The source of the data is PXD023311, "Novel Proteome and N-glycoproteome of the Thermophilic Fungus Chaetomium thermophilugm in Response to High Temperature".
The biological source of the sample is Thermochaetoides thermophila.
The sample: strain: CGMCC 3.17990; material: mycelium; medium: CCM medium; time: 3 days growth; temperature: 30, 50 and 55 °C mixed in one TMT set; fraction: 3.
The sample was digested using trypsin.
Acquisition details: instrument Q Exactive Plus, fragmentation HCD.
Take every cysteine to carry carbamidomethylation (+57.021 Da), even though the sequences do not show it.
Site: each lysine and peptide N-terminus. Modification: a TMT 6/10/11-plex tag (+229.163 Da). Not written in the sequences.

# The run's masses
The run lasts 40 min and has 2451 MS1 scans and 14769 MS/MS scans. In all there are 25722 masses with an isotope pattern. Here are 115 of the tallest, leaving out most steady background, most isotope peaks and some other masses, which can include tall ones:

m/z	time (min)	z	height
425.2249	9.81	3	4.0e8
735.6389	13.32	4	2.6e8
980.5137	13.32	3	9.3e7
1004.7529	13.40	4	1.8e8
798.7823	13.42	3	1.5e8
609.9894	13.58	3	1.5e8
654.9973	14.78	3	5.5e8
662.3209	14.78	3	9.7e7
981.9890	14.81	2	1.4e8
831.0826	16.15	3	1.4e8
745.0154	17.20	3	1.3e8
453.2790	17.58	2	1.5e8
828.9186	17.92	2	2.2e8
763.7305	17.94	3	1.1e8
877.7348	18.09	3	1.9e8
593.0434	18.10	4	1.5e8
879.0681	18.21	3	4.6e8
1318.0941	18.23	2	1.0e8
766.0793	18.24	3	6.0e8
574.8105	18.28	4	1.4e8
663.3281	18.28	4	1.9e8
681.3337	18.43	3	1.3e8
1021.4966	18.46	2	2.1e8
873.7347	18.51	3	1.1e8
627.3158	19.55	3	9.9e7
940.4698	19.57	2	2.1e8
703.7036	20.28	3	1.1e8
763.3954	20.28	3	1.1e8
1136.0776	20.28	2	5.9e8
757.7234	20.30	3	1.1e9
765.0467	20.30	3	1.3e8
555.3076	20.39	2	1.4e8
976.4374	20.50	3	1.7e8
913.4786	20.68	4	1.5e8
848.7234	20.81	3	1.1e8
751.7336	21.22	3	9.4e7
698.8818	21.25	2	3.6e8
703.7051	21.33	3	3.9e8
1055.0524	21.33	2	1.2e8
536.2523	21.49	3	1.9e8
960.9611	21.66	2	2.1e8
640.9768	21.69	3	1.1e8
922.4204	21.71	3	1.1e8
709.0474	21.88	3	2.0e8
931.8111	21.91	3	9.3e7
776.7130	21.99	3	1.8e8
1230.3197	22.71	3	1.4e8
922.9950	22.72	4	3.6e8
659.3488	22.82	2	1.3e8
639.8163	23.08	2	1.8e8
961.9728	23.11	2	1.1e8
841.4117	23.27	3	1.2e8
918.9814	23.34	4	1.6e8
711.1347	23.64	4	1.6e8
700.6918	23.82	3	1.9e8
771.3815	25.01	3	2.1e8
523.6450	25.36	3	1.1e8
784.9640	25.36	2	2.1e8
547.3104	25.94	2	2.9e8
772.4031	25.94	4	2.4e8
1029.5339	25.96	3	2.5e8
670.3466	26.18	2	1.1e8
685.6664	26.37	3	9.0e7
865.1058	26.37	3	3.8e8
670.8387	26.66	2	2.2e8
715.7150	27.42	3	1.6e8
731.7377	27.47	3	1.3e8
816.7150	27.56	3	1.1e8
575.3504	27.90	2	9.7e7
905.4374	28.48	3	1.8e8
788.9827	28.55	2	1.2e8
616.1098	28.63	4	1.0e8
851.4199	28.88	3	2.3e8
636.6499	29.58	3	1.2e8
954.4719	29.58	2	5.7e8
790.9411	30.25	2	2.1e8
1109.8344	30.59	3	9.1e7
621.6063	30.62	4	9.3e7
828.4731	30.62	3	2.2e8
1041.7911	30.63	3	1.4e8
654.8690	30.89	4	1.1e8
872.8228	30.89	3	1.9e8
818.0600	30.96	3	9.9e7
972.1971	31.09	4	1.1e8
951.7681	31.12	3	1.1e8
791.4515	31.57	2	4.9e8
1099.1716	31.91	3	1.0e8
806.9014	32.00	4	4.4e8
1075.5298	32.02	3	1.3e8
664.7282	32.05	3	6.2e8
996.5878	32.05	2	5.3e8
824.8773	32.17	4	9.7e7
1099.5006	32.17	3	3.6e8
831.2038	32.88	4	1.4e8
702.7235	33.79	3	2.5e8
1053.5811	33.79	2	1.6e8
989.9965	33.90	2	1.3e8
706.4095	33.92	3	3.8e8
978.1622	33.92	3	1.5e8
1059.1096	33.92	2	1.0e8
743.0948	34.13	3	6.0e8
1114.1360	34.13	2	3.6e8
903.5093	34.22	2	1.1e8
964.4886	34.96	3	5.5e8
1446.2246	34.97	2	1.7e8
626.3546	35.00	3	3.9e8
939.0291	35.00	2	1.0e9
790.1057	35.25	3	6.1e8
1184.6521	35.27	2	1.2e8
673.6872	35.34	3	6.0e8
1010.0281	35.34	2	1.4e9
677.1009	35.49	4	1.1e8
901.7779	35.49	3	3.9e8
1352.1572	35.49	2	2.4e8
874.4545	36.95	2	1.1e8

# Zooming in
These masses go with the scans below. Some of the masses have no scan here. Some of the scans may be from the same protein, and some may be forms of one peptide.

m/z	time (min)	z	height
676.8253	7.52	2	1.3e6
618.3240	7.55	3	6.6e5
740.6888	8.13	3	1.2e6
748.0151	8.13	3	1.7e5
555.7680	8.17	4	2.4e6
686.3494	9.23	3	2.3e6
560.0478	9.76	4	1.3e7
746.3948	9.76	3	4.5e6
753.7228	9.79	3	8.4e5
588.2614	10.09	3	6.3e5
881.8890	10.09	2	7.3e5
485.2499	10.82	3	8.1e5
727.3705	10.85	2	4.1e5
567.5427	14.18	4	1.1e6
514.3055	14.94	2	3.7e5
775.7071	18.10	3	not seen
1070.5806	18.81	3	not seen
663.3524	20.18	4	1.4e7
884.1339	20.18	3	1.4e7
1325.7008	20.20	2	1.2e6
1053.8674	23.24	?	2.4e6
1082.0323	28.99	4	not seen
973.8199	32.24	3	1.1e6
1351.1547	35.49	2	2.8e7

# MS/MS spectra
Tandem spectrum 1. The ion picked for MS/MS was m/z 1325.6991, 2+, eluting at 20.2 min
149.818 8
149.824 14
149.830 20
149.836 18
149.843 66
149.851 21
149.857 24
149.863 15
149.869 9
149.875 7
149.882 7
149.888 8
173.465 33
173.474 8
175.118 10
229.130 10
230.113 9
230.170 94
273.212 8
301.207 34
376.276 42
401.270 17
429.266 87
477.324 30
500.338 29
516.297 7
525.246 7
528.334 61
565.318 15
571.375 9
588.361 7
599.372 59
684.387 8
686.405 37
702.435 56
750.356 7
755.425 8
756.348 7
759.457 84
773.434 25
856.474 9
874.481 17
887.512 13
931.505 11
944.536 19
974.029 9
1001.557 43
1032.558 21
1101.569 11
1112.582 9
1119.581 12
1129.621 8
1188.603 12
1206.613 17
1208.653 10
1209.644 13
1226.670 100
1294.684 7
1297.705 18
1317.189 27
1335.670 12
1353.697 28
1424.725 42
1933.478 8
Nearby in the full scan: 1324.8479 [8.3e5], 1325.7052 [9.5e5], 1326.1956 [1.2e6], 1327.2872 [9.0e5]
Explained peaks:
| m/z | ion |
|---|---|
| 230.113 | internal QT |
| 230.170 | tag ion |
| 273.212 | a1 |
| 301.207 | b1 |
| 376.276 | y1 |
| 401.270 | a2 |
| 429.266 | b2 |
| 477.324 | y2 |
| 500.338 | a3 |
| 528.334 | b3 |
| 571.375 | a4 |
| 588.361 | y3-17 |
| 599.372 | b4 |
| 686.405 | b5 |
| 702.435 | y4 |
| 755.425 | b6-18 |
| 759.457 | y5 |
| 773.434 | b6 |
| 856.474 | b7-18 |
| 874.481 | b7 |
| 887.512 | y6 |
| 931.505 | b8 |
| 944.536 | y7 |
| 1001.557 | y8 |
| 1032.558 | b9 |
| 1101.569 | b10-18 |
| 1112.582 | y9-17 |
| 1119.581 | b10 |
| 1129.621 | y9 |
| 1188.603 | b11-18 |
| 1206.613 | b11 |
| 1208.653 | y10-18 |
| 1209.644 | y10-17 |
| 1226.670 | y10 |
| 1297.705 | y11 |
| 1317.189 | precursor-17^2+ |
| 1335.670 | b12-18 |
| 1353.697 | b12 |
| 1424.725 | b13 |
Interpretation: AQVASSTGTSSFAPQGGQGPQTK (confident, 99%)

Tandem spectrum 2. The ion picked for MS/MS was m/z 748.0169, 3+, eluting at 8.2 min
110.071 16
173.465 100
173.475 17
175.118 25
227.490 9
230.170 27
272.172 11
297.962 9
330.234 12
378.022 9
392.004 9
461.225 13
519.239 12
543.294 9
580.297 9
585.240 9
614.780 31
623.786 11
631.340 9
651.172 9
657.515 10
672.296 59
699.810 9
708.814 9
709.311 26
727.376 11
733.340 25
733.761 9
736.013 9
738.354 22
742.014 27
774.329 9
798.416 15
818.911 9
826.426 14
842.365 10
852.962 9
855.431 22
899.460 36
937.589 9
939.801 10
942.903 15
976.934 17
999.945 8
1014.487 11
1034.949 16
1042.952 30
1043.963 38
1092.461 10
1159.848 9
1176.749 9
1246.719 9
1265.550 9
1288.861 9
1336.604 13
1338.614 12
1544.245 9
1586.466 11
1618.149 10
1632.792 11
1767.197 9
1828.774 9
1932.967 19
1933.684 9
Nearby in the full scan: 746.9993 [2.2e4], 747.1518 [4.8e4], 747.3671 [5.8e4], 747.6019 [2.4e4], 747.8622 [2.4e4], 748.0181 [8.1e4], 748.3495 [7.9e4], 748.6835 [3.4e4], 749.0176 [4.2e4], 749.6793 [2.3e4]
Explained peaks:
| m/z | ion |
|---|---|
| 110.071 | imm(H) |
| 175.118 | y1 |
| 230.170 | tag ion |
| 272.172 | y2 |
| 330.234 | a1 |
| 543.294 | y5 |
| 614.780 | b8^2+ |
| 672.296 | b9^2+ |
| 699.810 | y13-18^2+ |
| 708.814 | y13^2+ |
| 742.014 | precursor-18^3+ |
| 798.416 | y8 |
| 826.426 | b5 |
| 899.460 | y9 |
| 942.903 | y17^2+ |
| 976.934 | b16-18^2+ |
| 1014.487 | y10 |
Interpretation: QTTHEQHDDTPASPSSPR, carrying a sodium ion in place of a proton (+21.982 Da) at an undetermined site (tentative, 40%)

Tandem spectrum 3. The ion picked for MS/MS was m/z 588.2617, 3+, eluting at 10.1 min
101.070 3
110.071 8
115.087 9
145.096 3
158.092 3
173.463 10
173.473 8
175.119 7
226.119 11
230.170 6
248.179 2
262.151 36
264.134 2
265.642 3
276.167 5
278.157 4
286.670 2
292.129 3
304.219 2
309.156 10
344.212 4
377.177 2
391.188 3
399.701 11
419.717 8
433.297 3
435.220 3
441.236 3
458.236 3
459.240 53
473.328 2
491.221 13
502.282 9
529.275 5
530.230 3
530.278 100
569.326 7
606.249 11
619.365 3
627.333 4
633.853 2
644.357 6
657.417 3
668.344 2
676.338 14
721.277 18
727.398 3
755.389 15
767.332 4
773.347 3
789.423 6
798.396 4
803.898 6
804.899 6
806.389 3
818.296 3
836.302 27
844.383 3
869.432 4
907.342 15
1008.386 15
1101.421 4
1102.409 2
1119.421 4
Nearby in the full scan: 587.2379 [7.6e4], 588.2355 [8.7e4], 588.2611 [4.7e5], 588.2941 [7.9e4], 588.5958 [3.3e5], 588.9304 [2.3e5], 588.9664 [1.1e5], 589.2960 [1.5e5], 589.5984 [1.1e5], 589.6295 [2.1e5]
Explained peaks:
| m/z | ion |
|---|---|
| 101.070 | imm(Q) |
| 158.092 | y1-17 |
| 175.119 | y1 |
| 226.119 | internal PQ |
| 230.170 | tag ion |
| 262.151 | y2 |
| 344.212 | b1 |
| 377.177 | y3 |
| 459.240 | b2 |
| 491.221 | y4 |
| 502.282 | a3 |
| 530.278 | b3 |
| 606.249 | y5 |
| 627.333 | b4 |
| 721.277 | y6 |
| 727.398 | a5 |
| 755.389 | b5 |
| 818.296 | y7-18 |
| 836.302 | y7 |
| 907.342 | y8 |
| 1008.386 | y9 |
| 1119.421 | y10-17 |
Interpretation: NDAPQTADDDNDSR (confident, 99%)

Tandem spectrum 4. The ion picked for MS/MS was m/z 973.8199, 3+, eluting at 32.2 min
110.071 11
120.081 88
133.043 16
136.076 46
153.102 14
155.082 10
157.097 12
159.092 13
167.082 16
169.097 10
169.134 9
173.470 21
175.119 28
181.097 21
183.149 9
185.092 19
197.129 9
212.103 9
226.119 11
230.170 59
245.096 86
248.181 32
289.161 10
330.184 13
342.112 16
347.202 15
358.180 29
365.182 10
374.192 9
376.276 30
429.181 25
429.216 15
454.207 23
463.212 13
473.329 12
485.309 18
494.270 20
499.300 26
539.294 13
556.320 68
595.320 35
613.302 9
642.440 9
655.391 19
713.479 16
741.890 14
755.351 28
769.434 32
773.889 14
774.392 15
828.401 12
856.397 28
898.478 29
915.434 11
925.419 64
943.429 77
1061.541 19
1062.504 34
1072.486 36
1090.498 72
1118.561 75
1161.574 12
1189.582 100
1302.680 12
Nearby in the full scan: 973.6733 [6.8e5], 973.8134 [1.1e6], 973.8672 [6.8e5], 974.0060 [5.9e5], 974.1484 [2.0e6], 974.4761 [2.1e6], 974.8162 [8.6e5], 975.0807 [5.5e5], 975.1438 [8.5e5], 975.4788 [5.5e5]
Explained peaks:
| m/z | ion |
|---|---|
| 120.081 | imm(F) |
| 133.043 | imm(C(cam)) |
| 136.076 | imm(Y) |
| 175.119 | y1 |
| 230.170 | tag ion |
| 289.161 | y2 |
| 358.180 | internal PM(ox)I |
| 429.181 | internal PSPM(ox) |
| 429.216 | internal PM(ox)IA |
| 499.300 | y4 |
| 539.294 | y5-17 |
| 556.320 | y5 |
| 613.302 | internal PSPM(ox)IA |
| 655.391 | y6 |
| 741.890 | y14-64^2+ |
| 769.434 | y7 |
| 773.889 | y14^2+ |
| 774.392 | y14^2+ iso1 |
| 898.478 | y8 |
| 1061.541 | y9 |
| 1118.561 | y10 |
| 1302.680 | y12 |
Interpretation: NFTCTSFVPSPM(ox)IAGYENVGPLNR with an M+3 precursor (fairly confident, 90%); or N(deam)FTCTSFVPSPM(ox)IAGYENVGPLNR with an M+2 precursor (doubtful, 10%)
The 1 Da shift has two readings: isotope or deamidation.

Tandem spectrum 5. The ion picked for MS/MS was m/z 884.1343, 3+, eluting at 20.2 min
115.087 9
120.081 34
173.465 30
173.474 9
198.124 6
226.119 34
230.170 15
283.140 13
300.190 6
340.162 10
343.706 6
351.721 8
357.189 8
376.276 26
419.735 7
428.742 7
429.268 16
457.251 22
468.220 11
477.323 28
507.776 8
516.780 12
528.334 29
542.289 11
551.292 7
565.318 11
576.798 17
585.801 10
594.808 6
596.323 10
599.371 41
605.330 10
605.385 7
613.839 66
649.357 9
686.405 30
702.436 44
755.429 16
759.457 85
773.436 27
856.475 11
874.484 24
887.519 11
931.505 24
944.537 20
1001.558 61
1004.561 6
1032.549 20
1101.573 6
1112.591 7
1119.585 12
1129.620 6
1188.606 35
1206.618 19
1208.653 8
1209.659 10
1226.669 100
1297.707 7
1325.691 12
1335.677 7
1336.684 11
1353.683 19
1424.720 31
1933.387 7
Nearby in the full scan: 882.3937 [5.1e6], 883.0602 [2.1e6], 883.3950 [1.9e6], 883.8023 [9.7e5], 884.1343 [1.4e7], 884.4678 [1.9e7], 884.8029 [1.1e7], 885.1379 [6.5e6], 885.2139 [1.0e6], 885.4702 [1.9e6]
Same neutral mass as scan 1, in a different charge state and at about the same time. The peaks in common include scan 1's y4, y5, y6, y7, y8, y9, y10 and y11.
Explained peaks:
| m/z | ion |
|---|---|
| 120.081 | imm(F) |
| 198.124 | internal PQ-28 |
| 226.119 | internal PQ |
| 230.170 | tag ion |
| 283.140 | internal PQG |
| 340.162 | internal PQGG |
| 351.721 | y4^2+ |
| 376.276 | y1 |
| 429.268 | b2 |
| 468.220 | internal PQGGQ |
| 477.323 | y2 |
| 528.334 | b3 |
| 565.318 | y9^2+ |
| 599.371 | b4 |
| 605.330 | y10-17^2+ |
| 605.385 | y3 |
| 613.839 | y10^2+ |
| 649.357 | y11^2+ |
| 686.405 | b5 |
| 702.436 | y4 |
| 755.429 | b6-18 |
| 759.457 | y5 |
| 773.436 | b6 |
| 856.475 | b7-18 |
| 874.484 | b7 |
| 887.519 | y6 |
| 931.505 | b8 |
| 944.537 | y7 |
| 1001.558 | y8 |
| 1004.561 | a9 |
| 1032.549 | b9 |
| 1101.573 | b10-18 |
| 1112.591 | y9-17 |
| 1119.585 | b10 |
| 1129.620 | y9 |
| 1188.606 | b11-18 |
| 1206.618 | b11 |
| 1208.653 | y10-18 |
| 1209.659 | y10-18 iso1 |
| 1226.669 | y10 |
| 1297.707 | y11 |
| 1325.691 | precursor^2+ |
| 1335.677 | b12-18 |
| 1336.684 | b12-18 iso1 |
| 1353.683 | b12 |
| 1424.720 | b13 |
Interpretation: AQVASSTGTSSFAPQGGQGPQTK (confident, 99%)

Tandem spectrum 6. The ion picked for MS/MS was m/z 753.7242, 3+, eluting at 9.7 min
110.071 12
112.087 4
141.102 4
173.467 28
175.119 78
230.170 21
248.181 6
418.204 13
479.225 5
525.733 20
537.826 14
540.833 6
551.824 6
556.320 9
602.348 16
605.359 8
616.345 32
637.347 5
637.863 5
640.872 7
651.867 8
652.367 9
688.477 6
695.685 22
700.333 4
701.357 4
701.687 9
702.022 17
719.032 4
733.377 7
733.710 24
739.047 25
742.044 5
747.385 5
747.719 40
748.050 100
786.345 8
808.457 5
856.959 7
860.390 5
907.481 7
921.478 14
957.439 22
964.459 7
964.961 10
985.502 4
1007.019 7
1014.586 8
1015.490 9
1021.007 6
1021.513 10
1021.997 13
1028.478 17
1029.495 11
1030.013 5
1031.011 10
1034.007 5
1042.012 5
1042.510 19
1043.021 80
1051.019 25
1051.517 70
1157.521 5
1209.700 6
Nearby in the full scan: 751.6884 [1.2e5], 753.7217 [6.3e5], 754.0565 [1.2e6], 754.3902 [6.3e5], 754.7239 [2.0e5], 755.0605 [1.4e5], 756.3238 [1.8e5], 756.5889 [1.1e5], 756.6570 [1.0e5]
Explained peaks:
| m/z | ion |
|---|---|
| 110.071 | imm(H) |
| 112.087 | imm(R-17) |
| 175.119 | y1 |
| 230.170 | tag ion |
| 418.204 | y3 |
| 479.225 | y8^2+ |
| 540.833 | b6^2+ |
| 616.345 | b7^2+ |
| 651.867 | b8^2+ |
| 652.367 | b8^2+ iso1 |
| 688.477 | b2 |
| 747.719 | precursor-18^3+ |
| 748.050 | precursor-17^3+ |
| 786.345 | y14^2+ |
| 856.959 | b12^2+ |
| 860.390 | y7 |
| 921.478 | b13^2+ |
| 957.439 | y8 |
| 985.502 | b14^2+ |
| 1028.478 | y9 |
| 1034.007 | b15-18^2+ |
| 1043.021 | b15^2+ |
Interpretation: TKPTGHEAPAQNEQDR with a sodium ion in place of a proton (+21.982 Da); the site is not settled (fairly confident, 90%)

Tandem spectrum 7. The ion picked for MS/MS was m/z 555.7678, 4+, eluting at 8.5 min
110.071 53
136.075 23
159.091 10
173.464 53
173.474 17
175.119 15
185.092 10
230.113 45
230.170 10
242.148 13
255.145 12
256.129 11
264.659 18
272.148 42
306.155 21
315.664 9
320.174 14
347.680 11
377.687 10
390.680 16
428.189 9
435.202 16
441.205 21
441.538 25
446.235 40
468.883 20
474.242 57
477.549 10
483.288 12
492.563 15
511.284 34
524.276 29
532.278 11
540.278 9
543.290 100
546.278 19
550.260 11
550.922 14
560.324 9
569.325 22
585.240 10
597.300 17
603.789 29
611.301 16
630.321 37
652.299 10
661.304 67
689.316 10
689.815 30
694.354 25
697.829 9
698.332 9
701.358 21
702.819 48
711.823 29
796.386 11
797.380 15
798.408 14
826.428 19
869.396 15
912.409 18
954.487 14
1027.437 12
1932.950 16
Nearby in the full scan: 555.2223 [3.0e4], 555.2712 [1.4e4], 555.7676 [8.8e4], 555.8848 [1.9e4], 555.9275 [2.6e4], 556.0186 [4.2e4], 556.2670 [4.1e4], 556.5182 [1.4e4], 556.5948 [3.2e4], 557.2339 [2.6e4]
Explained peaks:
| m/z | ion |
|---|---|
| 110.071 | imm(H) |
| 175.119 | y1 |
| 185.092 | internal SP |
| 230.170 | tag ion |
| 255.145 | y2-17 |
| 256.129 | internal PAS |
| 272.148 | y5^2+ |
| 315.664 | y6^2+ |
| 441.205 | b9^3+ |
| 441.538 | b9^3+ iso1 |
| 446.235 | y4 |
| 543.290 | y5 |
| 546.278 | b7^2+ |
| 560.324 | b3 |
| 603.789 | b8^2+ |
| 630.321 | y6 |
| 652.299 | b9-18^2+ |
| 661.304 | b9^2+ |
| 701.358 | y7 |
| 702.819 | b10-18^2+ |
| 711.823 | b10^2+ |
| 798.408 | y8 |
| 826.428 | b5 |
| 954.487 | b6 |
Interpretation: QTTHEQHDDTPASPSSPR (confident, 99%)

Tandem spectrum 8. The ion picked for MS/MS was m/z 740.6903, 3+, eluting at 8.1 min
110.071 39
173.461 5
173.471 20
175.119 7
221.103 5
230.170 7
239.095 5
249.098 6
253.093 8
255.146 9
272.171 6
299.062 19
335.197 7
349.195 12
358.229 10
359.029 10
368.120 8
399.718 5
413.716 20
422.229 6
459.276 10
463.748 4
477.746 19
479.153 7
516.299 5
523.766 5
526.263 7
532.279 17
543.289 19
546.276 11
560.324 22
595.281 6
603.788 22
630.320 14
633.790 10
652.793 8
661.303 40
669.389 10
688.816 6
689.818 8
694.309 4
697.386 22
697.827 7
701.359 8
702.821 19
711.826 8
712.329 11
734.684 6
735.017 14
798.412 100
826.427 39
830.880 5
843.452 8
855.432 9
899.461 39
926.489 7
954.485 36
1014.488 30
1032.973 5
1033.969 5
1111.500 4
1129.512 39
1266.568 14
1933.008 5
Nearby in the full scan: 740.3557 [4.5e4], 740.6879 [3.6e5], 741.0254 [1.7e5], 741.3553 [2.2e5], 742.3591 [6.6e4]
The same neutral mass as scan 7, at another charge and at about the same time. Shared peaks include that scan's b8^2+, b9^2+, b10^2+, y1, y5, y6, y7 and y8.
Explained peaks:
| m/z | ion |
|---|---|
| 110.071 | imm(H) |
| 175.119 | y1 |
| 230.170 | tag ion |
| 253.093 | internal HD |
| 255.146 | y2-17 |
| 272.171 | y2 |
| 349.195 | b4^2+ |
| 358.229 | b1 |
| 368.120 | internal HDD |
| 413.716 | b5^2+ |
| 459.276 | b2 |
| 477.746 | b6^2+ |
| 526.263 | y5-17 |
| 543.289 | y5 |
| 546.276 | b7^2+ |
| 560.324 | b3 |
| 595.281 | b8-17^2+ |
| 603.788 | b8^2+ |
| 630.320 | y6 |
| 633.790 | y12^2+ |
| 652.793 | b9-17^2+ |
| 661.303 | b9^2+ |
| 669.389 | a4 |
| 688.816 | y13-18^2+ |
| 697.386 | b4 |
| 701.359 | y7 |
| 702.821 | b10-18^2+ |
| 711.826 | b10^2+ |
| 712.329 | b10^2+ iso1 |
| 734.684 | precursor-18^3+ |
| 735.017 | precursor-17^3+ |
| 798.412 | y8 |
| 826.427 | b5 |
| 899.461 | y9 |
| 926.489 | a6 |
| 954.485 | b6 |
| 1014.488 | y10 |
| 1111.500 | y11-18 |
| 1129.512 | y11 |
| 1266.568 | y12 |
Interpretation: QTTHEQHDDTPASPSSPR (confident, 99%)

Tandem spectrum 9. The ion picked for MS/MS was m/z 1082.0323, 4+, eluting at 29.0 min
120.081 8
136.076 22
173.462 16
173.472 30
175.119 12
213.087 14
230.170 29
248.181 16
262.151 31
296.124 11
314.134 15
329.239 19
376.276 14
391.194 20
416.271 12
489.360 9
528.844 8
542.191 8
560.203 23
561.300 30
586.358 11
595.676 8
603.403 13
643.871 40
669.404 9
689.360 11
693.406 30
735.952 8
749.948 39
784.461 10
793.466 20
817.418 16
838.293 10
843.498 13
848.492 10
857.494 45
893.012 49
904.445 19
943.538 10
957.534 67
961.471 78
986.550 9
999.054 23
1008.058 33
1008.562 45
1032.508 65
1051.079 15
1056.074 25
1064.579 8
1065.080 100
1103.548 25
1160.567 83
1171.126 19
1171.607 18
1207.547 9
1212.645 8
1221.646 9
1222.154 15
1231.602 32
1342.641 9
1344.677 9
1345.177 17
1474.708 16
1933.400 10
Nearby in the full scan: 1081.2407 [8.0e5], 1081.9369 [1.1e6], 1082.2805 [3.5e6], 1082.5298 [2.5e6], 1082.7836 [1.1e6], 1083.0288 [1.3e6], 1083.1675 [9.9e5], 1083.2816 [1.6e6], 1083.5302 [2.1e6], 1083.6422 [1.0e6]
Explained peaks:
| m/z | ion |
|---|---|
| 136.076 | imm(Y) |
| 175.119 | y1 |
| 213.087 | internal PD |
| 230.170 | tag ion |
| 262.151 | y2 |
| 296.124 | internal PDT-18 |
| 314.134 | internal PDT |
| 329.239 | b1 |
| 391.194 | y3 |
| 416.271 | b2 |
| 528.844 | b6^2+ |
| 560.203 | internal PDTMD |
| 561.300 | y5 |
| 586.358 | b7^2+ |
| 643.871 | b8^2+ |
| 689.360 | y6 |
| 693.406 | b9^2+ |
| 749.948 | b10^2+ |
| 784.461 | b11-18^2+ |
| 793.466 | b11^2+ |
| 817.418 | y7 |
| 848.492 | b12-18^2+ |
| 857.494 | b12^2+ |
| 893.012 | b13^2+ |
| 904.445 | y8 |
| 957.534 | b14^2+ |
| 961.471 | y9 |
| 999.054 | b15-18^2+ |
| 1008.058 | b15^2+ |
| 1008.562 | b15^2+ iso1 |
| 1032.508 | y10 |
| 1056.074 | b16-18^2+ |
| 1065.080 | b16^2+ |
| 1103.548 | y11 |
| 1160.567 | y12 |
| 1171.126 | b18^2+ |
| 1212.645 | b19-18^2+ |
| 1221.646 | b19^2+ |
| 1222.154 | b19^2+ iso1 |
| 1231.602 | y13 |
| 1342.641 | y14-17 |
| 1344.677 | b21^2+ |
| 1345.177 | b21^2+ iso1 |
Interpretation: VSPSVKDDVLSQAETNPDTMDYDQAGAAGSQQGLESR (confident, 99%)

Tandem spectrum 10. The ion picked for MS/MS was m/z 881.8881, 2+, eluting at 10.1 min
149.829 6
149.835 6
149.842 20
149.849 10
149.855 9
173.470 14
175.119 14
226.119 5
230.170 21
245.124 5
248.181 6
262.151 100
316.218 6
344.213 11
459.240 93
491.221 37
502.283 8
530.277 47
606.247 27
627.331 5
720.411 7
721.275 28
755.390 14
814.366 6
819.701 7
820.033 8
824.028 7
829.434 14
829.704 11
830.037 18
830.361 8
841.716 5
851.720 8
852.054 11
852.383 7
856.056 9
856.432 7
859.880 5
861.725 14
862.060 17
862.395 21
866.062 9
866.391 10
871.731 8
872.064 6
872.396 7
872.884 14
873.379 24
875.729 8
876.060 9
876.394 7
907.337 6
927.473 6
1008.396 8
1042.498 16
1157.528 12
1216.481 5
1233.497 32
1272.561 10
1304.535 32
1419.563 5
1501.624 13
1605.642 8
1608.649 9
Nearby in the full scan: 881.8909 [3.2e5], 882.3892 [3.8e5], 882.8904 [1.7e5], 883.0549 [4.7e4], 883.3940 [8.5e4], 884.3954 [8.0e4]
The same neutral mass as scan 3, in a different charge state and at about the same time. Recurring here: that scan's b5, y1, y2, y4, y5, y6, y8 and y9.
Explained peaks:
| m/z | ion |
|---|---|
| 175.119 | y1 |
| 226.119 | internal PQ |
| 230.170 | tag ion |
| 245.124 | y2-17 |
| 262.151 | y2 |
| 316.218 | a1 |
| 344.213 | b1 |
| 459.240 | b2 |
| 491.221 | y4 |
| 502.283 | a3 |
| 530.277 | b3 |
| 606.247 | y5 |
| 627.331 | b4 |
| 721.275 | y6 |
| 755.390 | b5 |
| 856.432 | b6 |
| 872.884 | precursor-18^2+ |
| 873.379 | precursor-17^2+ |
| 907.337 | y8 |
| 927.473 | b7 |
| 1008.396 | y9 |
| 1042.498 | b8 |
| 1157.528 | b9 |
| 1216.481 | y11-17 |
| 1233.497 | y11 |
| 1272.561 | b10 |
| 1304.535 | y12 |
| 1419.563 | y13 |
| 1501.624 | b12 |
Interpretation: NDAPQTADDDNDSR (confident, 99%)

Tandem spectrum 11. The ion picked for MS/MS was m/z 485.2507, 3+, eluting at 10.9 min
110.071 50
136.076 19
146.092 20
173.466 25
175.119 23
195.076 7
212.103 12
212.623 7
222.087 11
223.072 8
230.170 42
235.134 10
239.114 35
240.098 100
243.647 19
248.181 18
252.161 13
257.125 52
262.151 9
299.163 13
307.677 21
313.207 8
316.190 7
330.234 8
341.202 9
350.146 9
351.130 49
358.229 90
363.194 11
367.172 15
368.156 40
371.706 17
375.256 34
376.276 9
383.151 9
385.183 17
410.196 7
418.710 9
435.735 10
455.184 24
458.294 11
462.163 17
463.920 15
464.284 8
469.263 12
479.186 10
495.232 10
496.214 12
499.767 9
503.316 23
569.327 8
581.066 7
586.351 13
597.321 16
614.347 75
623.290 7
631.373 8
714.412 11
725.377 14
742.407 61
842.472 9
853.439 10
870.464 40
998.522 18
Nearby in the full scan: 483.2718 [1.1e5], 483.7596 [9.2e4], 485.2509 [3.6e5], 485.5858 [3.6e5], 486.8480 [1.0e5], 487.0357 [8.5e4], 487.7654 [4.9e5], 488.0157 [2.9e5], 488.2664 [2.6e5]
Explained peaks:
| m/z | ion |
|---|---|
| 110.071 | imm(H) |
| 230.170 | tag ion |
| 330.234 | a1 |
| 358.229 | b1 |
| 367.172 | internal QHT |
| 385.183 | internal QQQ |
| 458.294 | a2 |
| 469.263 | b2-17 |
| 495.232 | internal QQHT |
| 586.351 | a3 |
| 597.321 | b3-17 |
| 614.347 | b3 |
| 714.412 | a4 |
| 725.377 | b4-17 |
| 742.407 | b4 |
| 842.472 | a5 |
| 853.439 | b5-17 |
| 870.464 | b5 |
| 998.522 | b6 |
Interpretation: QQQQQQQHTA (confident, 99%)

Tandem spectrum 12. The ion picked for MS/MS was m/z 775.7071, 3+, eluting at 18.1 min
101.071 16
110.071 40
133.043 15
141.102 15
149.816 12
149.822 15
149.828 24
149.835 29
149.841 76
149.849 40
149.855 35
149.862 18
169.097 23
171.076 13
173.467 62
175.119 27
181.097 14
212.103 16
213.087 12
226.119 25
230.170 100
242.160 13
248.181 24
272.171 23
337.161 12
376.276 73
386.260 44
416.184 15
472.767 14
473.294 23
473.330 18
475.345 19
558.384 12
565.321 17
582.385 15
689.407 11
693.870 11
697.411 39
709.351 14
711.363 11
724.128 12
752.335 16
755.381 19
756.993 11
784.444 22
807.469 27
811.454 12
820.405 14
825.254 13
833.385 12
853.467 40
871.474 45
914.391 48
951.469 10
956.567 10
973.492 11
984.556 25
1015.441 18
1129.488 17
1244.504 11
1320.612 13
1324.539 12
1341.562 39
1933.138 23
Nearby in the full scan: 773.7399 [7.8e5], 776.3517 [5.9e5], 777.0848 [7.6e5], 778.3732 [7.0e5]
Explained peaks:
| m/z | ion |
|---|---|
| 110.071 | imm(H) |
| 133.043 | imm(C(cam)) |
| 175.119 | y1 |
| 230.170 | tag ion |
| 272.171 | y2 |
| 386.260 | b2 |
| 582.385 | b4 |
| 697.411 | b5 |
| 784.444 | b6 |
| 853.467 | b7-18 |
| 871.474 | b7 |
| 914.391 | y9 |
| 956.567 | a8 |
| 984.556 | b8 |
| 1015.441 | y10 |
| 1129.488 | y11 |
| 1244.504 | y12 |
| 1324.539 | y13-17 |
| 1341.562 | y13 |
Interpretation: GVPVDSSLPDNTGGCGSSHPR (confident, 99%)

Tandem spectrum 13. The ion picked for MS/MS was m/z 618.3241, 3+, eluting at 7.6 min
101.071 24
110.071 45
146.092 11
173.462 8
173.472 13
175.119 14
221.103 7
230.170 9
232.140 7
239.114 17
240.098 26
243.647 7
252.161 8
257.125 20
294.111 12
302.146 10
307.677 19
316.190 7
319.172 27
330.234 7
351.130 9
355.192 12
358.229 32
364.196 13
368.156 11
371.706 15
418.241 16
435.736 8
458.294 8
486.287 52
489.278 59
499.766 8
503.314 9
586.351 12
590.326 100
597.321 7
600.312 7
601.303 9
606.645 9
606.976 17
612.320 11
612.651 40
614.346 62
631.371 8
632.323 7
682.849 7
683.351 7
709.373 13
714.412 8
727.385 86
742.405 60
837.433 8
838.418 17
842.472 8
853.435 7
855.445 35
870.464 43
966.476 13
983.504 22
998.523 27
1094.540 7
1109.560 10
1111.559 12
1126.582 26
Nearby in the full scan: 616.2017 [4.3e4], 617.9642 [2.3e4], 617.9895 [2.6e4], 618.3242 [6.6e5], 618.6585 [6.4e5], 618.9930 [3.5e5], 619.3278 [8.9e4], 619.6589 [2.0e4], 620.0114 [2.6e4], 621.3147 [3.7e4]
Compared with scan 11, the neutral mass is about 399.22 Da heavier. The peaks in common include that scan's b1, b3, b4, b5 and b6.
Explained peaks:
| m/z | ion |
|---|---|
| 101.071 | imm(Q) |
| 110.071 | imm(H) |
| 175.119 | y1 |
| 221.103 | internal HT-18 |
| 230.170 | tag ion |
| 232.140 | y2 |
| 239.114 | internal HT |
| 257.125 | internal QQ |
| 302.146 | y3-17 |
| 319.172 | y3 |
| 330.234 | a1 |
| 355.192 | y7-18^2+ |
| 358.229 | b1 |
| 364.196 | y7^2+ |
| 418.241 | y4 |
| 458.294 | a2 |
| 486.287 | b2 |
| 489.278 | y5 |
| 586.351 | a3 |
| 590.326 | y6 |
| 597.321 | b3-17 |
| 612.320 | precursor-18^3+ |
| 612.651 | precursor-17^3+ |
| 614.346 | b3 |
| 632.323 | b8^2+ |
| 682.849 | b9^2+ |
| 683.351 | b9^2+ iso1 |
| 709.373 | y7-18 |
| 714.412 | a4 |
| 727.385 | y7 |
| 742.405 | b4 |
| 837.433 | y8-18 |
| 838.418 | y8-17 |
| 842.472 | a5 |
| 853.435 | b5-17 |
| 855.445 | y8 |
| 870.464 | b5 |
| 966.476 | y9-17 |
| 983.504 | y9 |
| 998.523 | b6 |
| 1094.540 | y10-17 |
| 1109.560 | b7-17 |
| 1111.559 | y10 |
| 1126.582 | b7 |
Interpretation: QQQQQQQHTAVSGR (confident, 99%)

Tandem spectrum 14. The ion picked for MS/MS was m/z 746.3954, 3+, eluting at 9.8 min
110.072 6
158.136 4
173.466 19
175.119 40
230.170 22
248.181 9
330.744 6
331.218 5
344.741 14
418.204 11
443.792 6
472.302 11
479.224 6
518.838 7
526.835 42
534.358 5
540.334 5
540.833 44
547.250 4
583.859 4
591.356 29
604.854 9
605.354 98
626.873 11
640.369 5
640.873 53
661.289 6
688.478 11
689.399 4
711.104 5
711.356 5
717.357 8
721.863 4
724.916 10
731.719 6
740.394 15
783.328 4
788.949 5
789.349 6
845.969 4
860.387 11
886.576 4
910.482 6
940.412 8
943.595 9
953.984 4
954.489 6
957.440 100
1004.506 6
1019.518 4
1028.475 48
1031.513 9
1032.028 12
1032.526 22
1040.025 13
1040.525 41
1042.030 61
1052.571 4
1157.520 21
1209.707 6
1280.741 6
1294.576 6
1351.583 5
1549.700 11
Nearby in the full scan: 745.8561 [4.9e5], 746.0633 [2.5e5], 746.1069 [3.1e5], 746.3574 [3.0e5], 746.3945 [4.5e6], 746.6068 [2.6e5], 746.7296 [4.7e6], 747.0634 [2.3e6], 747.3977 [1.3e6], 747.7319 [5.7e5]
Relative to scan 6, the neutral mass is about 21.99 Da lighter. The peaks in common include scan 6's b2, b6^2+, y1, y3, y7, y8, y8^2+ and y9. Moved by the same mass, divided by the ion's charge: that scan's b7^2+ to 605.354, b8^2+ to 640.873, b12^2+ to 845.969, b13^2+ to 910.482, b15^2+ to 1032.028.
Explained peaks:
| m/z | ion |
|---|---|
| 110.072 | imm(H) |
| 175.119 | y1 |
| 230.170 | tag ion |
| 331.218 | b1 |
| 344.741 | b2^2+ |
| 418.204 | y3 |
| 443.792 | b4^2+ |
| 472.302 | b5^2+ |
| 479.224 | y8^2+ |
| 540.833 | b6^2+ |
| 547.250 | y4 |
| 605.354 | b7^2+ |
| 640.873 | b8^2+ |
| 661.289 | y5 |
| 688.478 | b2 |
| 689.399 | b9^2+ |
| 724.916 | b10^2+ |
| 740.394 | precursor-18^3+ |
| 788.949 | b11^2+ |
| 789.349 | y6 |
| 845.969 | b12^2+ |
| 860.387 | y7 |
| 886.576 | b4 |
| 910.482 | b13^2+ |
| 940.412 | y8-17 |
| 943.595 | b5 |
| 953.984 | y15^2+ |
| 954.489 | y15^2+ iso1 |
| 957.440 | y8 |
| 1028.475 | y9 |
| 1032.028 | b15^2+ |
| 1032.526 | b15^2+ iso1 |
| 1157.520 | y10 |
| 1209.707 | b7 |
| 1280.741 | b8 |
| 1294.576 | y11 |
| 1549.700 | y14 |
Interpretation: TKPTGHEAPAQNEQDR (confident, 99%)

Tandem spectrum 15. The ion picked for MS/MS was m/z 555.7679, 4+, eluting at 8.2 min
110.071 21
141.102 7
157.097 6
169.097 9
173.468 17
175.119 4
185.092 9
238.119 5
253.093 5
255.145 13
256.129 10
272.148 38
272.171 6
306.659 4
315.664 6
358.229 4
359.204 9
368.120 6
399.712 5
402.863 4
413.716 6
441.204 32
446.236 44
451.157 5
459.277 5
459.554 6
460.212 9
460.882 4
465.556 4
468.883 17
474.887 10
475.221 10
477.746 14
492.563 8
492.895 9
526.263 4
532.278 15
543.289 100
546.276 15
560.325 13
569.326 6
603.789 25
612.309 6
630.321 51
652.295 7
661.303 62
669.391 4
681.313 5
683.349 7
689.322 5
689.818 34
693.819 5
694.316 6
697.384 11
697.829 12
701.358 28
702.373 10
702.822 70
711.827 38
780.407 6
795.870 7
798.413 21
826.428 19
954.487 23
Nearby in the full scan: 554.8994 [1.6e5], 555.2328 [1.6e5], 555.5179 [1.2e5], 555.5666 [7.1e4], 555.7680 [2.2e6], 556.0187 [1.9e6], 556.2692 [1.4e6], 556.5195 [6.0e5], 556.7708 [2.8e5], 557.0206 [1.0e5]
Same precursor as scan 7 and at about the same time. The peaks in common include that scan's y1, y4, y5, y5^2+, y6, y6^2+, y7 and y8.
Explained peaks:
| m/z | ion |
|---|---|
| 110.071 | imm(H) |
| 141.102 | internal PA-28 |
| 157.097 | internal SP-28 |
| 169.097 | internal PA |
| 175.119 | y1 |
| 185.092 | internal SP |
| 238.119 | internal PAS-18 |
| 253.093 | internal HD |
| 255.145 | y2-17 |
| 256.129 | internal PAS |
| 272.148 | y5^2+ |
| 272.171 | y2 |
| 306.659 | y6-18^2+ |
| 315.664 | y6^2+ |
| 358.229 | b1 |
| 359.204 | y3 |
| 368.120 | internal HDD |
| 399.712 | y8^2+ |
| 402.863 | b8^3+ |
| 413.716 | b5^2+ |
| 441.204 | b9^3+ |
| 446.236 | y4 |
| 459.277 | b2 |
| 474.887 | b10^3+ |
| 475.221 | b10^3+ iso1 |
| 477.746 | b6^2+ |
| 526.263 | y5-17 |
| 543.289 | y5 |
| 546.276 | b7^2+ |
| 560.325 | b3 |
| 603.789 | b8^2+ |
| 612.309 | y6-18 |
| 630.321 | y6 |
| 652.295 | b9-18^2+ |
| 661.303 | b9^2+ |
| 669.391 | a4 |
| 683.349 | y7-18 |
| 697.384 | b4 |
| 701.358 | y7 |
| 702.822 | b10-18^2+ |
| 711.827 | b10^2+ |
| 780.407 | y8-18 |
| 795.870 | b12^2+ |
| 798.413 | y8 |
| 826.428 | b5 |
| 954.487 | b6 |
Interpretation: QTTHEQHDDTPASPSSPR (confident, 99%)

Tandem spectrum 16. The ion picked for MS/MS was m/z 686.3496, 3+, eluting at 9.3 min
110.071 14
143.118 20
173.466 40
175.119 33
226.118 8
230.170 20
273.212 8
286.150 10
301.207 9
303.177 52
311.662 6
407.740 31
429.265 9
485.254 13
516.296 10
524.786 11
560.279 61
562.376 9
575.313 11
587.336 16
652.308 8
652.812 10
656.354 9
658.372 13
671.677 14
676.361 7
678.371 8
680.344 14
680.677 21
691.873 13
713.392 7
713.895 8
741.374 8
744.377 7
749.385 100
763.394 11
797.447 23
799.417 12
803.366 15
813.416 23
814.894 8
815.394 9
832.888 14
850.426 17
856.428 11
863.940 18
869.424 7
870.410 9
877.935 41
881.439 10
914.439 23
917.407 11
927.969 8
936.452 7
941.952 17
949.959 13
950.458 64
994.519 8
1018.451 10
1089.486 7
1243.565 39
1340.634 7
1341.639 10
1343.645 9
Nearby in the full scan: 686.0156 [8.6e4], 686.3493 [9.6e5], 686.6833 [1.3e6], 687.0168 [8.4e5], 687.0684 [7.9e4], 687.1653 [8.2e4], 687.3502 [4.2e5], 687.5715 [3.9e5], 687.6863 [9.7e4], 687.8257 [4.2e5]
Explained peaks:
| m/z | ion |
|---|---|
| 175.119 | y1 |
| 226.118 | internal PGA |
| 230.170 | tag ion |
| 273.212 | a1 |
| 286.150 | y2-17 |
| 301.207 | b1 |
| 303.177 | y2 |
| 407.740 | b6^2+ |
| 429.265 | b2 |
| 516.296 | b3 |
| 560.279 | y4 |
| 587.336 | b4 |
| 656.354 | b12^2+ |
| 658.372 | b5 |
| 680.344 | precursor-18^3+ |
| 680.677 | precursor-17^3+ |
| 691.873 | b13^2+ |
| 749.385 | b14^2+ |
| 797.447 | b6-17 |
| 803.366 | y7 |
| 813.416 | b15^2+ |
| 814.894 | y16^2+ |
| 815.394 | y16^2+ iso1 |
| 869.424 | b16-17^2+ |
| 870.410 | y17-17^2+ |
| 877.935 | b16^2+ |
| 917.407 | y8 |
| 1018.451 | y9 |
| 1089.486 | y10 |
| 1243.565 | y12 |
Interpretation: AQSAARPGATNGADQEQR (confident, 99%)

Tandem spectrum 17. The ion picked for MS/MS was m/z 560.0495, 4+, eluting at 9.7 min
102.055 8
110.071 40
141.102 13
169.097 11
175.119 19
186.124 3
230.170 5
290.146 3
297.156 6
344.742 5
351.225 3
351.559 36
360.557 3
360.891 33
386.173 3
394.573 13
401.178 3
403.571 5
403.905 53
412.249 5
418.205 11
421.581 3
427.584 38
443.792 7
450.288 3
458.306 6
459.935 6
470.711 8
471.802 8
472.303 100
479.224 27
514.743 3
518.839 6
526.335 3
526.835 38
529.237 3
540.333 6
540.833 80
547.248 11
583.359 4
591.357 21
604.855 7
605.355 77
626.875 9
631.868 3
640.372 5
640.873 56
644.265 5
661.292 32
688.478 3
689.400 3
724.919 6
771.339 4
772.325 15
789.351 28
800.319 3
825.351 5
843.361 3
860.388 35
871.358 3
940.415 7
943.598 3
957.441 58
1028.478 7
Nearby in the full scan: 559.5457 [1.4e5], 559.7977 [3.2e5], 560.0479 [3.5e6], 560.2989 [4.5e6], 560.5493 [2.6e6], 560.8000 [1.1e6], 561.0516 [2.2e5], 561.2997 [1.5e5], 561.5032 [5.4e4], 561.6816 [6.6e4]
Same neutral mass as scan 14, at another charge and at about the same time. The peaks in common include that scan's y3, y4, y5, y6, y7, y8, y8^2+ and y9.
Explained peaks:
| m/z | ion |
|---|---|
| 102.055 | imm(E) |
| 110.071 | imm(H) |
| 141.102 | internal AP-28 |
| 169.097 | internal AP |
| 175.119 | y1 |
| 230.170 | tag ion |
| 290.146 | y2 |
| 297.156 | internal PAQ |
| 344.742 | b2^2+ |
| 360.891 | b6^3+ |
| 386.173 | y6-18^2+ |
| 401.178 | y3-17 |
| 403.905 | b7^3+ |
| 418.205 | y3 |
| 427.584 | b8^3+ |
| 443.792 | b4^2+ |
| 459.935 | b9^3+ |
| 470.711 | y8-17^2+ |
| 472.303 | b5^2+ |
| 479.224 | y8^2+ |
| 514.743 | y9^2+ |
| 529.237 | y4-18 |
| 540.833 | b6^2+ |
| 547.248 | y4 |
| 605.355 | b7^2+ |
| 631.868 | b8-18^2+ |
| 640.873 | b8^2+ |
| 644.265 | y5-17 |
| 661.292 | y5 |
| 688.478 | b2 |
| 689.400 | b9^2+ |
| 724.919 | b10^2+ |
| 771.339 | y6-18 |
| 772.325 | y6-17 |
| 789.351 | y6 |
| 843.361 | y7-17 |
| 860.388 | y7 |
| 940.415 | y8-17 |
| 943.598 | b5 |
| 957.441 | y8 |
| 1028.478 | y9 |
Interpretation: TKPTGHEAPAQNEQDR (confident, 99%)

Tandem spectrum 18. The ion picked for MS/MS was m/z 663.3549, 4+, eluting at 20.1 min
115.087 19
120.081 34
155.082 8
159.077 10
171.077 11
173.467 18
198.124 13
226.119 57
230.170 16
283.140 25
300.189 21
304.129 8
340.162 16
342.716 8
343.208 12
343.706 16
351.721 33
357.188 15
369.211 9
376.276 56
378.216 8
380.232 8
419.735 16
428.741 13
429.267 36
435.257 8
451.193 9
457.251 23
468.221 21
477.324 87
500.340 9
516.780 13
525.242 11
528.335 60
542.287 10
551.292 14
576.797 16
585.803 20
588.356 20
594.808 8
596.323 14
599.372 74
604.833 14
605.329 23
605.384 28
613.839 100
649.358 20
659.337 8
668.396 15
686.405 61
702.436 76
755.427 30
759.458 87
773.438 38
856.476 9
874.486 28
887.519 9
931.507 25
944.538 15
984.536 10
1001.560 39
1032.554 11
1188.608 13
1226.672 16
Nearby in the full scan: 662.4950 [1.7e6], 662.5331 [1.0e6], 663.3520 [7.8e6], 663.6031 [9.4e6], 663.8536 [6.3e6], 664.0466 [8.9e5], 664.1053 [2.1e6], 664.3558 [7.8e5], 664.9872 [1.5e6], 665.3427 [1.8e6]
Same neutral mass as scan 1, at another charge and at about the same time. Recurring here: that scan's y1, y2, y4, y5, y6, y7, y8 and y10.
Explained peaks:
| m/z | ion |
|---|---|
| 120.081 | imm(F) |
| 155.082 | internal GP |
| 159.077 | internal AS |
| 198.124 | internal PQ-28 |
| 226.119 | internal PQ |
| 230.170 | tag ion |
| 283.140 | internal PQG |
| 340.162 | internal PQGG |
| 342.716 | y4-18^2+ |
| 343.208 | y4-17^2+ |
| 351.721 | y4^2+ |
| 376.276 | y1 |
| 380.232 | y5^2+ |
| 429.267 | b2 |
| 435.257 | y6-18^2+ |
| 468.221 | internal PQGGQ |
| 477.324 | y2 |
| 500.340 | a3 |
| 525.242 | internal PQGGQG |
| 528.335 | b3 |
| 588.356 | y3-17 |
| 599.372 | b4 |
| 604.833 | y10-18^2+ |
| 605.329 | y10-17^2+ |
| 605.384 | y3 |
| 613.839 | y10^2+ |
| 649.358 | y11^2+ |
| 668.396 | b5-18 |
| 686.405 | b5 |
| 702.436 | y4 |
| 755.427 | b6-18 |
| 759.458 | y5 |
| 773.438 | b6 |
| 856.476 | b7-18 |
| 874.486 | b7 |
| 887.519 | y6 |
| 931.507 | b8 |
| 944.538 | y7 |
| 984.536 | y8-17 |
| 1001.560 | y8 |
| 1032.554 | b9 |
| 1188.608 | b11-18 |
| 1226.672 | y10 |
Interpretation: AQVASSTGTSSFAPQGGQGPQTK (confident, 99%)

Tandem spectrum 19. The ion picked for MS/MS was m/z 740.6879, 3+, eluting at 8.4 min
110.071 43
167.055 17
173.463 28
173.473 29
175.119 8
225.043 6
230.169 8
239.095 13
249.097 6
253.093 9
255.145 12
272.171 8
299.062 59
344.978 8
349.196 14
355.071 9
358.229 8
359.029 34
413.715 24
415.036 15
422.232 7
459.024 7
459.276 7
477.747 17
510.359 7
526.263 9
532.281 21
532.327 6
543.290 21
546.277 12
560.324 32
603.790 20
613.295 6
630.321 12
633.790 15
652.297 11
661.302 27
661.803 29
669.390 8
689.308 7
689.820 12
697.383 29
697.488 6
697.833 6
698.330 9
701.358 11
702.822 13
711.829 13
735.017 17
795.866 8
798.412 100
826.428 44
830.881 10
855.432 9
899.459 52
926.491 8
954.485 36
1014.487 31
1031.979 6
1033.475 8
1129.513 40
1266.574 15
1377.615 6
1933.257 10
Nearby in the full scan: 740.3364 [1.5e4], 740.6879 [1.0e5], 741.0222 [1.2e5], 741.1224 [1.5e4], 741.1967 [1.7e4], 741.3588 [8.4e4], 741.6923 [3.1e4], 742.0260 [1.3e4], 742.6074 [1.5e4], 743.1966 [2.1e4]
The same neutral mass as scan 7, at another charge and at about the same time. Recurring here: scan 7's b8^2+, b9^2+, b10^2+, y1, y5, y6, y7 and y8.
Explained peaks:
| m/z | ion |
|---|---|
| 110.071 | imm(H) |
| 175.119 | y1 |
| 230.169 | tag ion |
| 253.093 | internal HD |
| 255.145 | y2-17 |
| 272.171 | y2 |
| 349.196 | b4^2+ |
| 358.229 | b1 |
| 413.715 | b5^2+ |
| 459.276 | b2 |
| 477.747 | b6^2+ |
| 526.263 | y5-17 |
| 532.327 | a3 |
| 543.290 | y5 |
| 546.277 | b7^2+ |
| 560.324 | b3 |
| 603.790 | b8^2+ |
| 613.295 | y6-17 |
| 630.321 | y6 |
| 633.790 | y12^2+ |
| 652.297 | b9-18^2+ |
| 661.302 | b9^2+ |
| 661.803 | b9^2+ iso1 |
| 669.390 | a4 |
| 689.308 | y13-17^2+ |
| 697.383 | b4 |
| 701.358 | y7 |
| 702.822 | b10-18^2+ |
| 711.829 | b10^2+ |
| 735.017 | precursor-17^3+ |
| 795.866 | b12^2+ |
| 798.412 | y8 |
| 826.428 | b5 |
| 899.459 | y9 |
| 926.491 | a6 |
| 954.485 | b6 |
| 1014.487 | y10 |
| 1129.513 | y11 |
| 1266.574 | y12 |
| 1377.615 | y13-17 |
Interpretation: QTTHEQHDDTPASPSSPR (confident, 99%)

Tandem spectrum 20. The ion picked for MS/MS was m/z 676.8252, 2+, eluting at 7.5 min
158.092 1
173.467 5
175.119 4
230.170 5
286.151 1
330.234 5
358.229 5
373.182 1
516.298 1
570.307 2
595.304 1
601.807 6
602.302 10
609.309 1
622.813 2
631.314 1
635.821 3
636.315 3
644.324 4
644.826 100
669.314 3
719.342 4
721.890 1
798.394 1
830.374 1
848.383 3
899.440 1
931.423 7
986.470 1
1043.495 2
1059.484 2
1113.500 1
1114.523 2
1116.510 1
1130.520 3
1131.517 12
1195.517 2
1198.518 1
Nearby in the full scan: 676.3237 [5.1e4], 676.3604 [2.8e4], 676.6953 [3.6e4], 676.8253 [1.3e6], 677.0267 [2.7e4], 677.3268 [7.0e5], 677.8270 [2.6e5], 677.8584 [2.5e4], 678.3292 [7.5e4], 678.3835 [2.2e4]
Explained peaks:
| m/z | ion |
|---|---|
| 158.092 | y1-17 |
| 175.119 | y1 |
| 230.170 | tag ion |
| 286.151 | y3-17 |
| 330.234 | a1 |
| 358.229 | b1 |
| 373.182 | y4-17 |
| 570.307 | b3-64 |
| 644.826 | precursor-64^2+ |
| 719.342 | y9 |
| 798.394 | b7-64 |
| 830.374 | y10-18 |
| 848.383 | y10 |
| 899.440 | b8-64 |
| 931.423 | y11-64 |
| 986.470 | b9-64 |
| 1043.495 | b10-64 |
Interpretation: QM(ox)EGGGGTSGAR (fairly confident, 90%)

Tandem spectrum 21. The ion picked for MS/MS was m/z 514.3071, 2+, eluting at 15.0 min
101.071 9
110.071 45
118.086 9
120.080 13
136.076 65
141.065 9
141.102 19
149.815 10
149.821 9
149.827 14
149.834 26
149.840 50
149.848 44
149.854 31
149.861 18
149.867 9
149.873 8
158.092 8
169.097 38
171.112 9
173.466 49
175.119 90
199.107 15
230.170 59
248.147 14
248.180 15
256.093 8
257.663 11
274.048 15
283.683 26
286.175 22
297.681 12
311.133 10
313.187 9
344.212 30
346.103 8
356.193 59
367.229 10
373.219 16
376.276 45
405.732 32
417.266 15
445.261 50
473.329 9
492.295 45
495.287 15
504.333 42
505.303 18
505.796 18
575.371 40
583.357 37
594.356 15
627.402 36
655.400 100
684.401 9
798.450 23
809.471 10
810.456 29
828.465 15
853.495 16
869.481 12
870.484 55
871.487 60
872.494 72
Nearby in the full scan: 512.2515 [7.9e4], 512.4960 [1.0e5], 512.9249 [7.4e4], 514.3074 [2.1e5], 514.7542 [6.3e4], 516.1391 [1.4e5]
Explained peaks:
| m/z | ion |
|---|---|
| 158.092 | y1-17 |
| 175.119 | y1 |
| 230.170 | tag ion |
| 344.212 | b1 |
| 356.193 | y3-17 |
| 373.219 | y3 |
| 417.266 | a2 |
| 445.261 | b2 |
| 505.303 | precursor-18^2+ |
| 505.796 | precursor-17^2+ |
| 583.357 | y5 |
| 627.402 | a4 |
| 655.400 | b4 |
| 684.401 | y6 |
| 853.495 | b6 |
Interpretation: NTPIPTR (fairly confident, 90%)

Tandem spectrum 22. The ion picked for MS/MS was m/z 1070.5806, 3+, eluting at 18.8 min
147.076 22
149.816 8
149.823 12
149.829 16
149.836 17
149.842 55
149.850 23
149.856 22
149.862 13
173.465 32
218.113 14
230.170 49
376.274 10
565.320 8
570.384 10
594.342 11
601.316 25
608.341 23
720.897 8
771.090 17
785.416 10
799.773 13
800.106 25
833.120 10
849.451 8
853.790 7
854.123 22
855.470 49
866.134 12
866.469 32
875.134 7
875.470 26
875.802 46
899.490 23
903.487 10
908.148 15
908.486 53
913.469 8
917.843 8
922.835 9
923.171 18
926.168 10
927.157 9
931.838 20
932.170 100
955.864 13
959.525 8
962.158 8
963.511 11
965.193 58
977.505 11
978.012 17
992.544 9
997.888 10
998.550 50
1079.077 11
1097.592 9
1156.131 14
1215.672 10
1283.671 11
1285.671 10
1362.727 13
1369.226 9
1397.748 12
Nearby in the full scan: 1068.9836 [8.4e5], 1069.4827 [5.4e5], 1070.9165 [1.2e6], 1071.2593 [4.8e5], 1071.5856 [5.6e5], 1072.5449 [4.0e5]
Explained peaks:
| m/z | ion |
|---|---|
| 147.076 | y1 |
| 218.113 | y2 |
| 230.170 | tag ion |
| 601.316 | b3 |
| 608.341 | b6^2+ |
| 720.897 | b8^2+ |
| 785.416 | b9^2+ |
| 849.451 | b10^2+ |
| 899.490 | y9 |
| 913.469 | b11^2+ |
| 977.505 | b12^2+ |
| 978.012 | b12^2+ iso1 |
| 1156.131 | b13^2+ |
| 1215.672 | b6 |
| 1362.727 | y20^2+ |
| 1397.748 | b18^2+ |
Interpretation: QQDEQKPQEQQQKPSEVAVVAQ (confident, 99%)

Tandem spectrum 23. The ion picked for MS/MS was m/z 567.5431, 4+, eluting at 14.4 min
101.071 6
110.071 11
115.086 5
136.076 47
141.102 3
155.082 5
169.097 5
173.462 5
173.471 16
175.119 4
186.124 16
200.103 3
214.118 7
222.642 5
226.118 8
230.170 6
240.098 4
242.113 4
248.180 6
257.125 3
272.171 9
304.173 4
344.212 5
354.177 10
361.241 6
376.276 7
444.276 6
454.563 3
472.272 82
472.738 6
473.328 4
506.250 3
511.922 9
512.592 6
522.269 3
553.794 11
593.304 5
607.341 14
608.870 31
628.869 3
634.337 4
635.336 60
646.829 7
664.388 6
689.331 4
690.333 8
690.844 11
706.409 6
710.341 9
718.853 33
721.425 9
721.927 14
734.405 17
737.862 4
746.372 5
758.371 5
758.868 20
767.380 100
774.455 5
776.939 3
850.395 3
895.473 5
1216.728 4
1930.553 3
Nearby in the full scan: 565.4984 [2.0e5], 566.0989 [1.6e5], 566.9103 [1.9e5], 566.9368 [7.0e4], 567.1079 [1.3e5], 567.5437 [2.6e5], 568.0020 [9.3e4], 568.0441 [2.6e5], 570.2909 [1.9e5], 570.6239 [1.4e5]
Explained peaks:
| m/z | ion |
|---|---|
| 101.071 | imm(Q) |
| 110.071 | imm(H) |
| 136.076 | imm(Y) |
| 155.082 | internal PG |
| 175.119 | y1 |
| 230.170 | tag ion |
| 242.113 | internal PGS |
| 272.171 | y2 |
| 344.212 | b1 |
| 444.276 | a2 |
| 472.272 | b2 |
| 511.922 | y14^3+ |
| 553.794 | y9^2+ |
| 607.341 | a3 |
| 635.336 | b3 |
| 646.829 | y11^2+ |
| 706.409 | a4 |
| 710.341 | y13-17^2+ |
| 718.853 | y13^2+ |
| 734.405 | b4 |
| 758.371 | y14-18^2+ |
| 758.868 | y14-17^2+ |
| 767.380 | y14^2+ |
| 895.473 | y7-17 |
Interpretation: NQYVPGSGEGHNLQERPR (confident, 99%)

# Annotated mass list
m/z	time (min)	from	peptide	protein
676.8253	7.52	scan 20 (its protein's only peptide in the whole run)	QM(ox)EGGGGTSGAR	Sugar phosphate phosphatase (G0SH40) (rests on one peptide)
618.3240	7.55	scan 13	QQQQQQQHTAVSGR	BTB domain-containing protein (G0SGP8)
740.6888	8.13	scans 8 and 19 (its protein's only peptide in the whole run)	QTTHEQHDDTPASPSSPR	Putative ATP-binding cassette (ABC) transporter protein (G0S9N5) (rests on one peptide)
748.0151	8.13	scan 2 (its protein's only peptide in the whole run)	QTTHEQHDDTPASPSSPR and a sodium ion in place of a proton (+21.982 Da), position not fixed by the fragments (only a guess)	Putative ATP-binding cassette (ABC) transporter protein (G0S9N5), if the peptide is right (rests on one peptide)
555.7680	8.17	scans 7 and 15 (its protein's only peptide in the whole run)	QTTHEQHDDTPASPSSPR	Putative ATP-binding cassette (ABC) transporter protein (G0S9N5) (rests on one peptide)
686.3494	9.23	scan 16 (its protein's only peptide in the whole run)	AQSAARPGATNGADQEQR	Uncharacterized protein (G0S1C6) (rests on one peptide)
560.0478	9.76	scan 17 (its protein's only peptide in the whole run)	TKPTGHEAPAQNEQDR	Putative pre-mRNA splicing factor (G0S0X2) (rests on one peptide)
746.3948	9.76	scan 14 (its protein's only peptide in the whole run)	TKPTGHEAPAQNEQDR	Putative pre-mRNA splicing factor (G0S0X2) (rests on one peptide)
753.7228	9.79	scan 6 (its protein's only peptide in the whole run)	TKPTGHEAPAQNEQDR with a sodium ion in place of a proton (+21.982 Da) (unlocalised)	Putative pre-mRNA splicing factor (G0S0X2) (rests on one peptide)
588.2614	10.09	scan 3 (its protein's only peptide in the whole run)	NDAPQTADDDNDSR	E3 ubiquitin ligase complex SCF subunit (G0S6W5) (rests on one peptide)
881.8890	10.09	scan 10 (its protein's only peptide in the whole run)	NDAPQTADDDNDSR	E3 ubiquitin ligase complex SCF subunit (G0S6W5) (rests on one peptide)
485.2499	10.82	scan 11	QQQQQQQHTA	BTB domain-containing protein (G0SGP8)
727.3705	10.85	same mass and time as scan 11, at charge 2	QQQQQQQHTA	BTB domain-containing protein (G0SGP8)
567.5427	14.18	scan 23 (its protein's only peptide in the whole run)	NQYVPGSGEGHNLQERPR	Putative proteasome protein (G0S0J7) (rests on one peptide)
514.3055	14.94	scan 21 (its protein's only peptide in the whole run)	NTPIPTR	Endoplasmic reticulum chaperone BiP (G0S916) (rests on one peptide)
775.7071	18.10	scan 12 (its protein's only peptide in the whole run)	GVPVDSSLPDNTGGCGSSHPR	GTP cyclohydrolase II (G0SAE5) (rests on one peptide)
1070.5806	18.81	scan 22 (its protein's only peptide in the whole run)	QQDEQKPQEQQQKPSEVAVVAQ	C2H2-type domain-containing protein (G0SGY3) (rests on one peptide)
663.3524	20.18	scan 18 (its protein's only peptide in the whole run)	AQVASSTGTSSFAPQGGQGPQTK	Methyltransferase-like protein (G0SAM8) (rests on one peptide)
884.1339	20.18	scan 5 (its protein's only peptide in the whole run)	AQVASSTGTSSFAPQGGQGPQTK	Methyltransferase-like protein (G0SAM8) (rests on one peptide)
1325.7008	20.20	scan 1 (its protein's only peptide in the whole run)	AQVASSTGTSSFAPQGGQGPQTK	Methyltransferase-like protein (G0SAM8) (rests on one peptide)
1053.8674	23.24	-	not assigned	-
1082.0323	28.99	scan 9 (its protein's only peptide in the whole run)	VSPSVKDDVLSQAETNPDTMDYDQAGAAGSQQGLESR	Zn(2)-C6 fungal-type domain-containing protein (G0S4N9) (rests on one peptide)
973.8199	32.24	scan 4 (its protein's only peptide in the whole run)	NFTCTSFVPSPM(ox)IAGYENVGPLNR with an M+3 precursor	Putative ATP-binding cassette (ABC) transporter protein (G0S9N5) (rests on one peptide)
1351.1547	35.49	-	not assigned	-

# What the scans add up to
- Scans 4, 7, 8, 15 and 19: 2 peptides of Putative ATP-binding cassette (ABC) transporter protein (CTHT_0046530, G0S9N5, Chaetomium thermophilum). These scans cover residues 28-45 and 756-779 of its 1552 residues. Scan 2 may belong here too.
- Scans 11 and 13: 2 peptides of BTB domain-containing protein (CTHT_0067120, G0SGP8, Chaetomium thermophilum). These scans cover residues 698-711 of its 730 residues.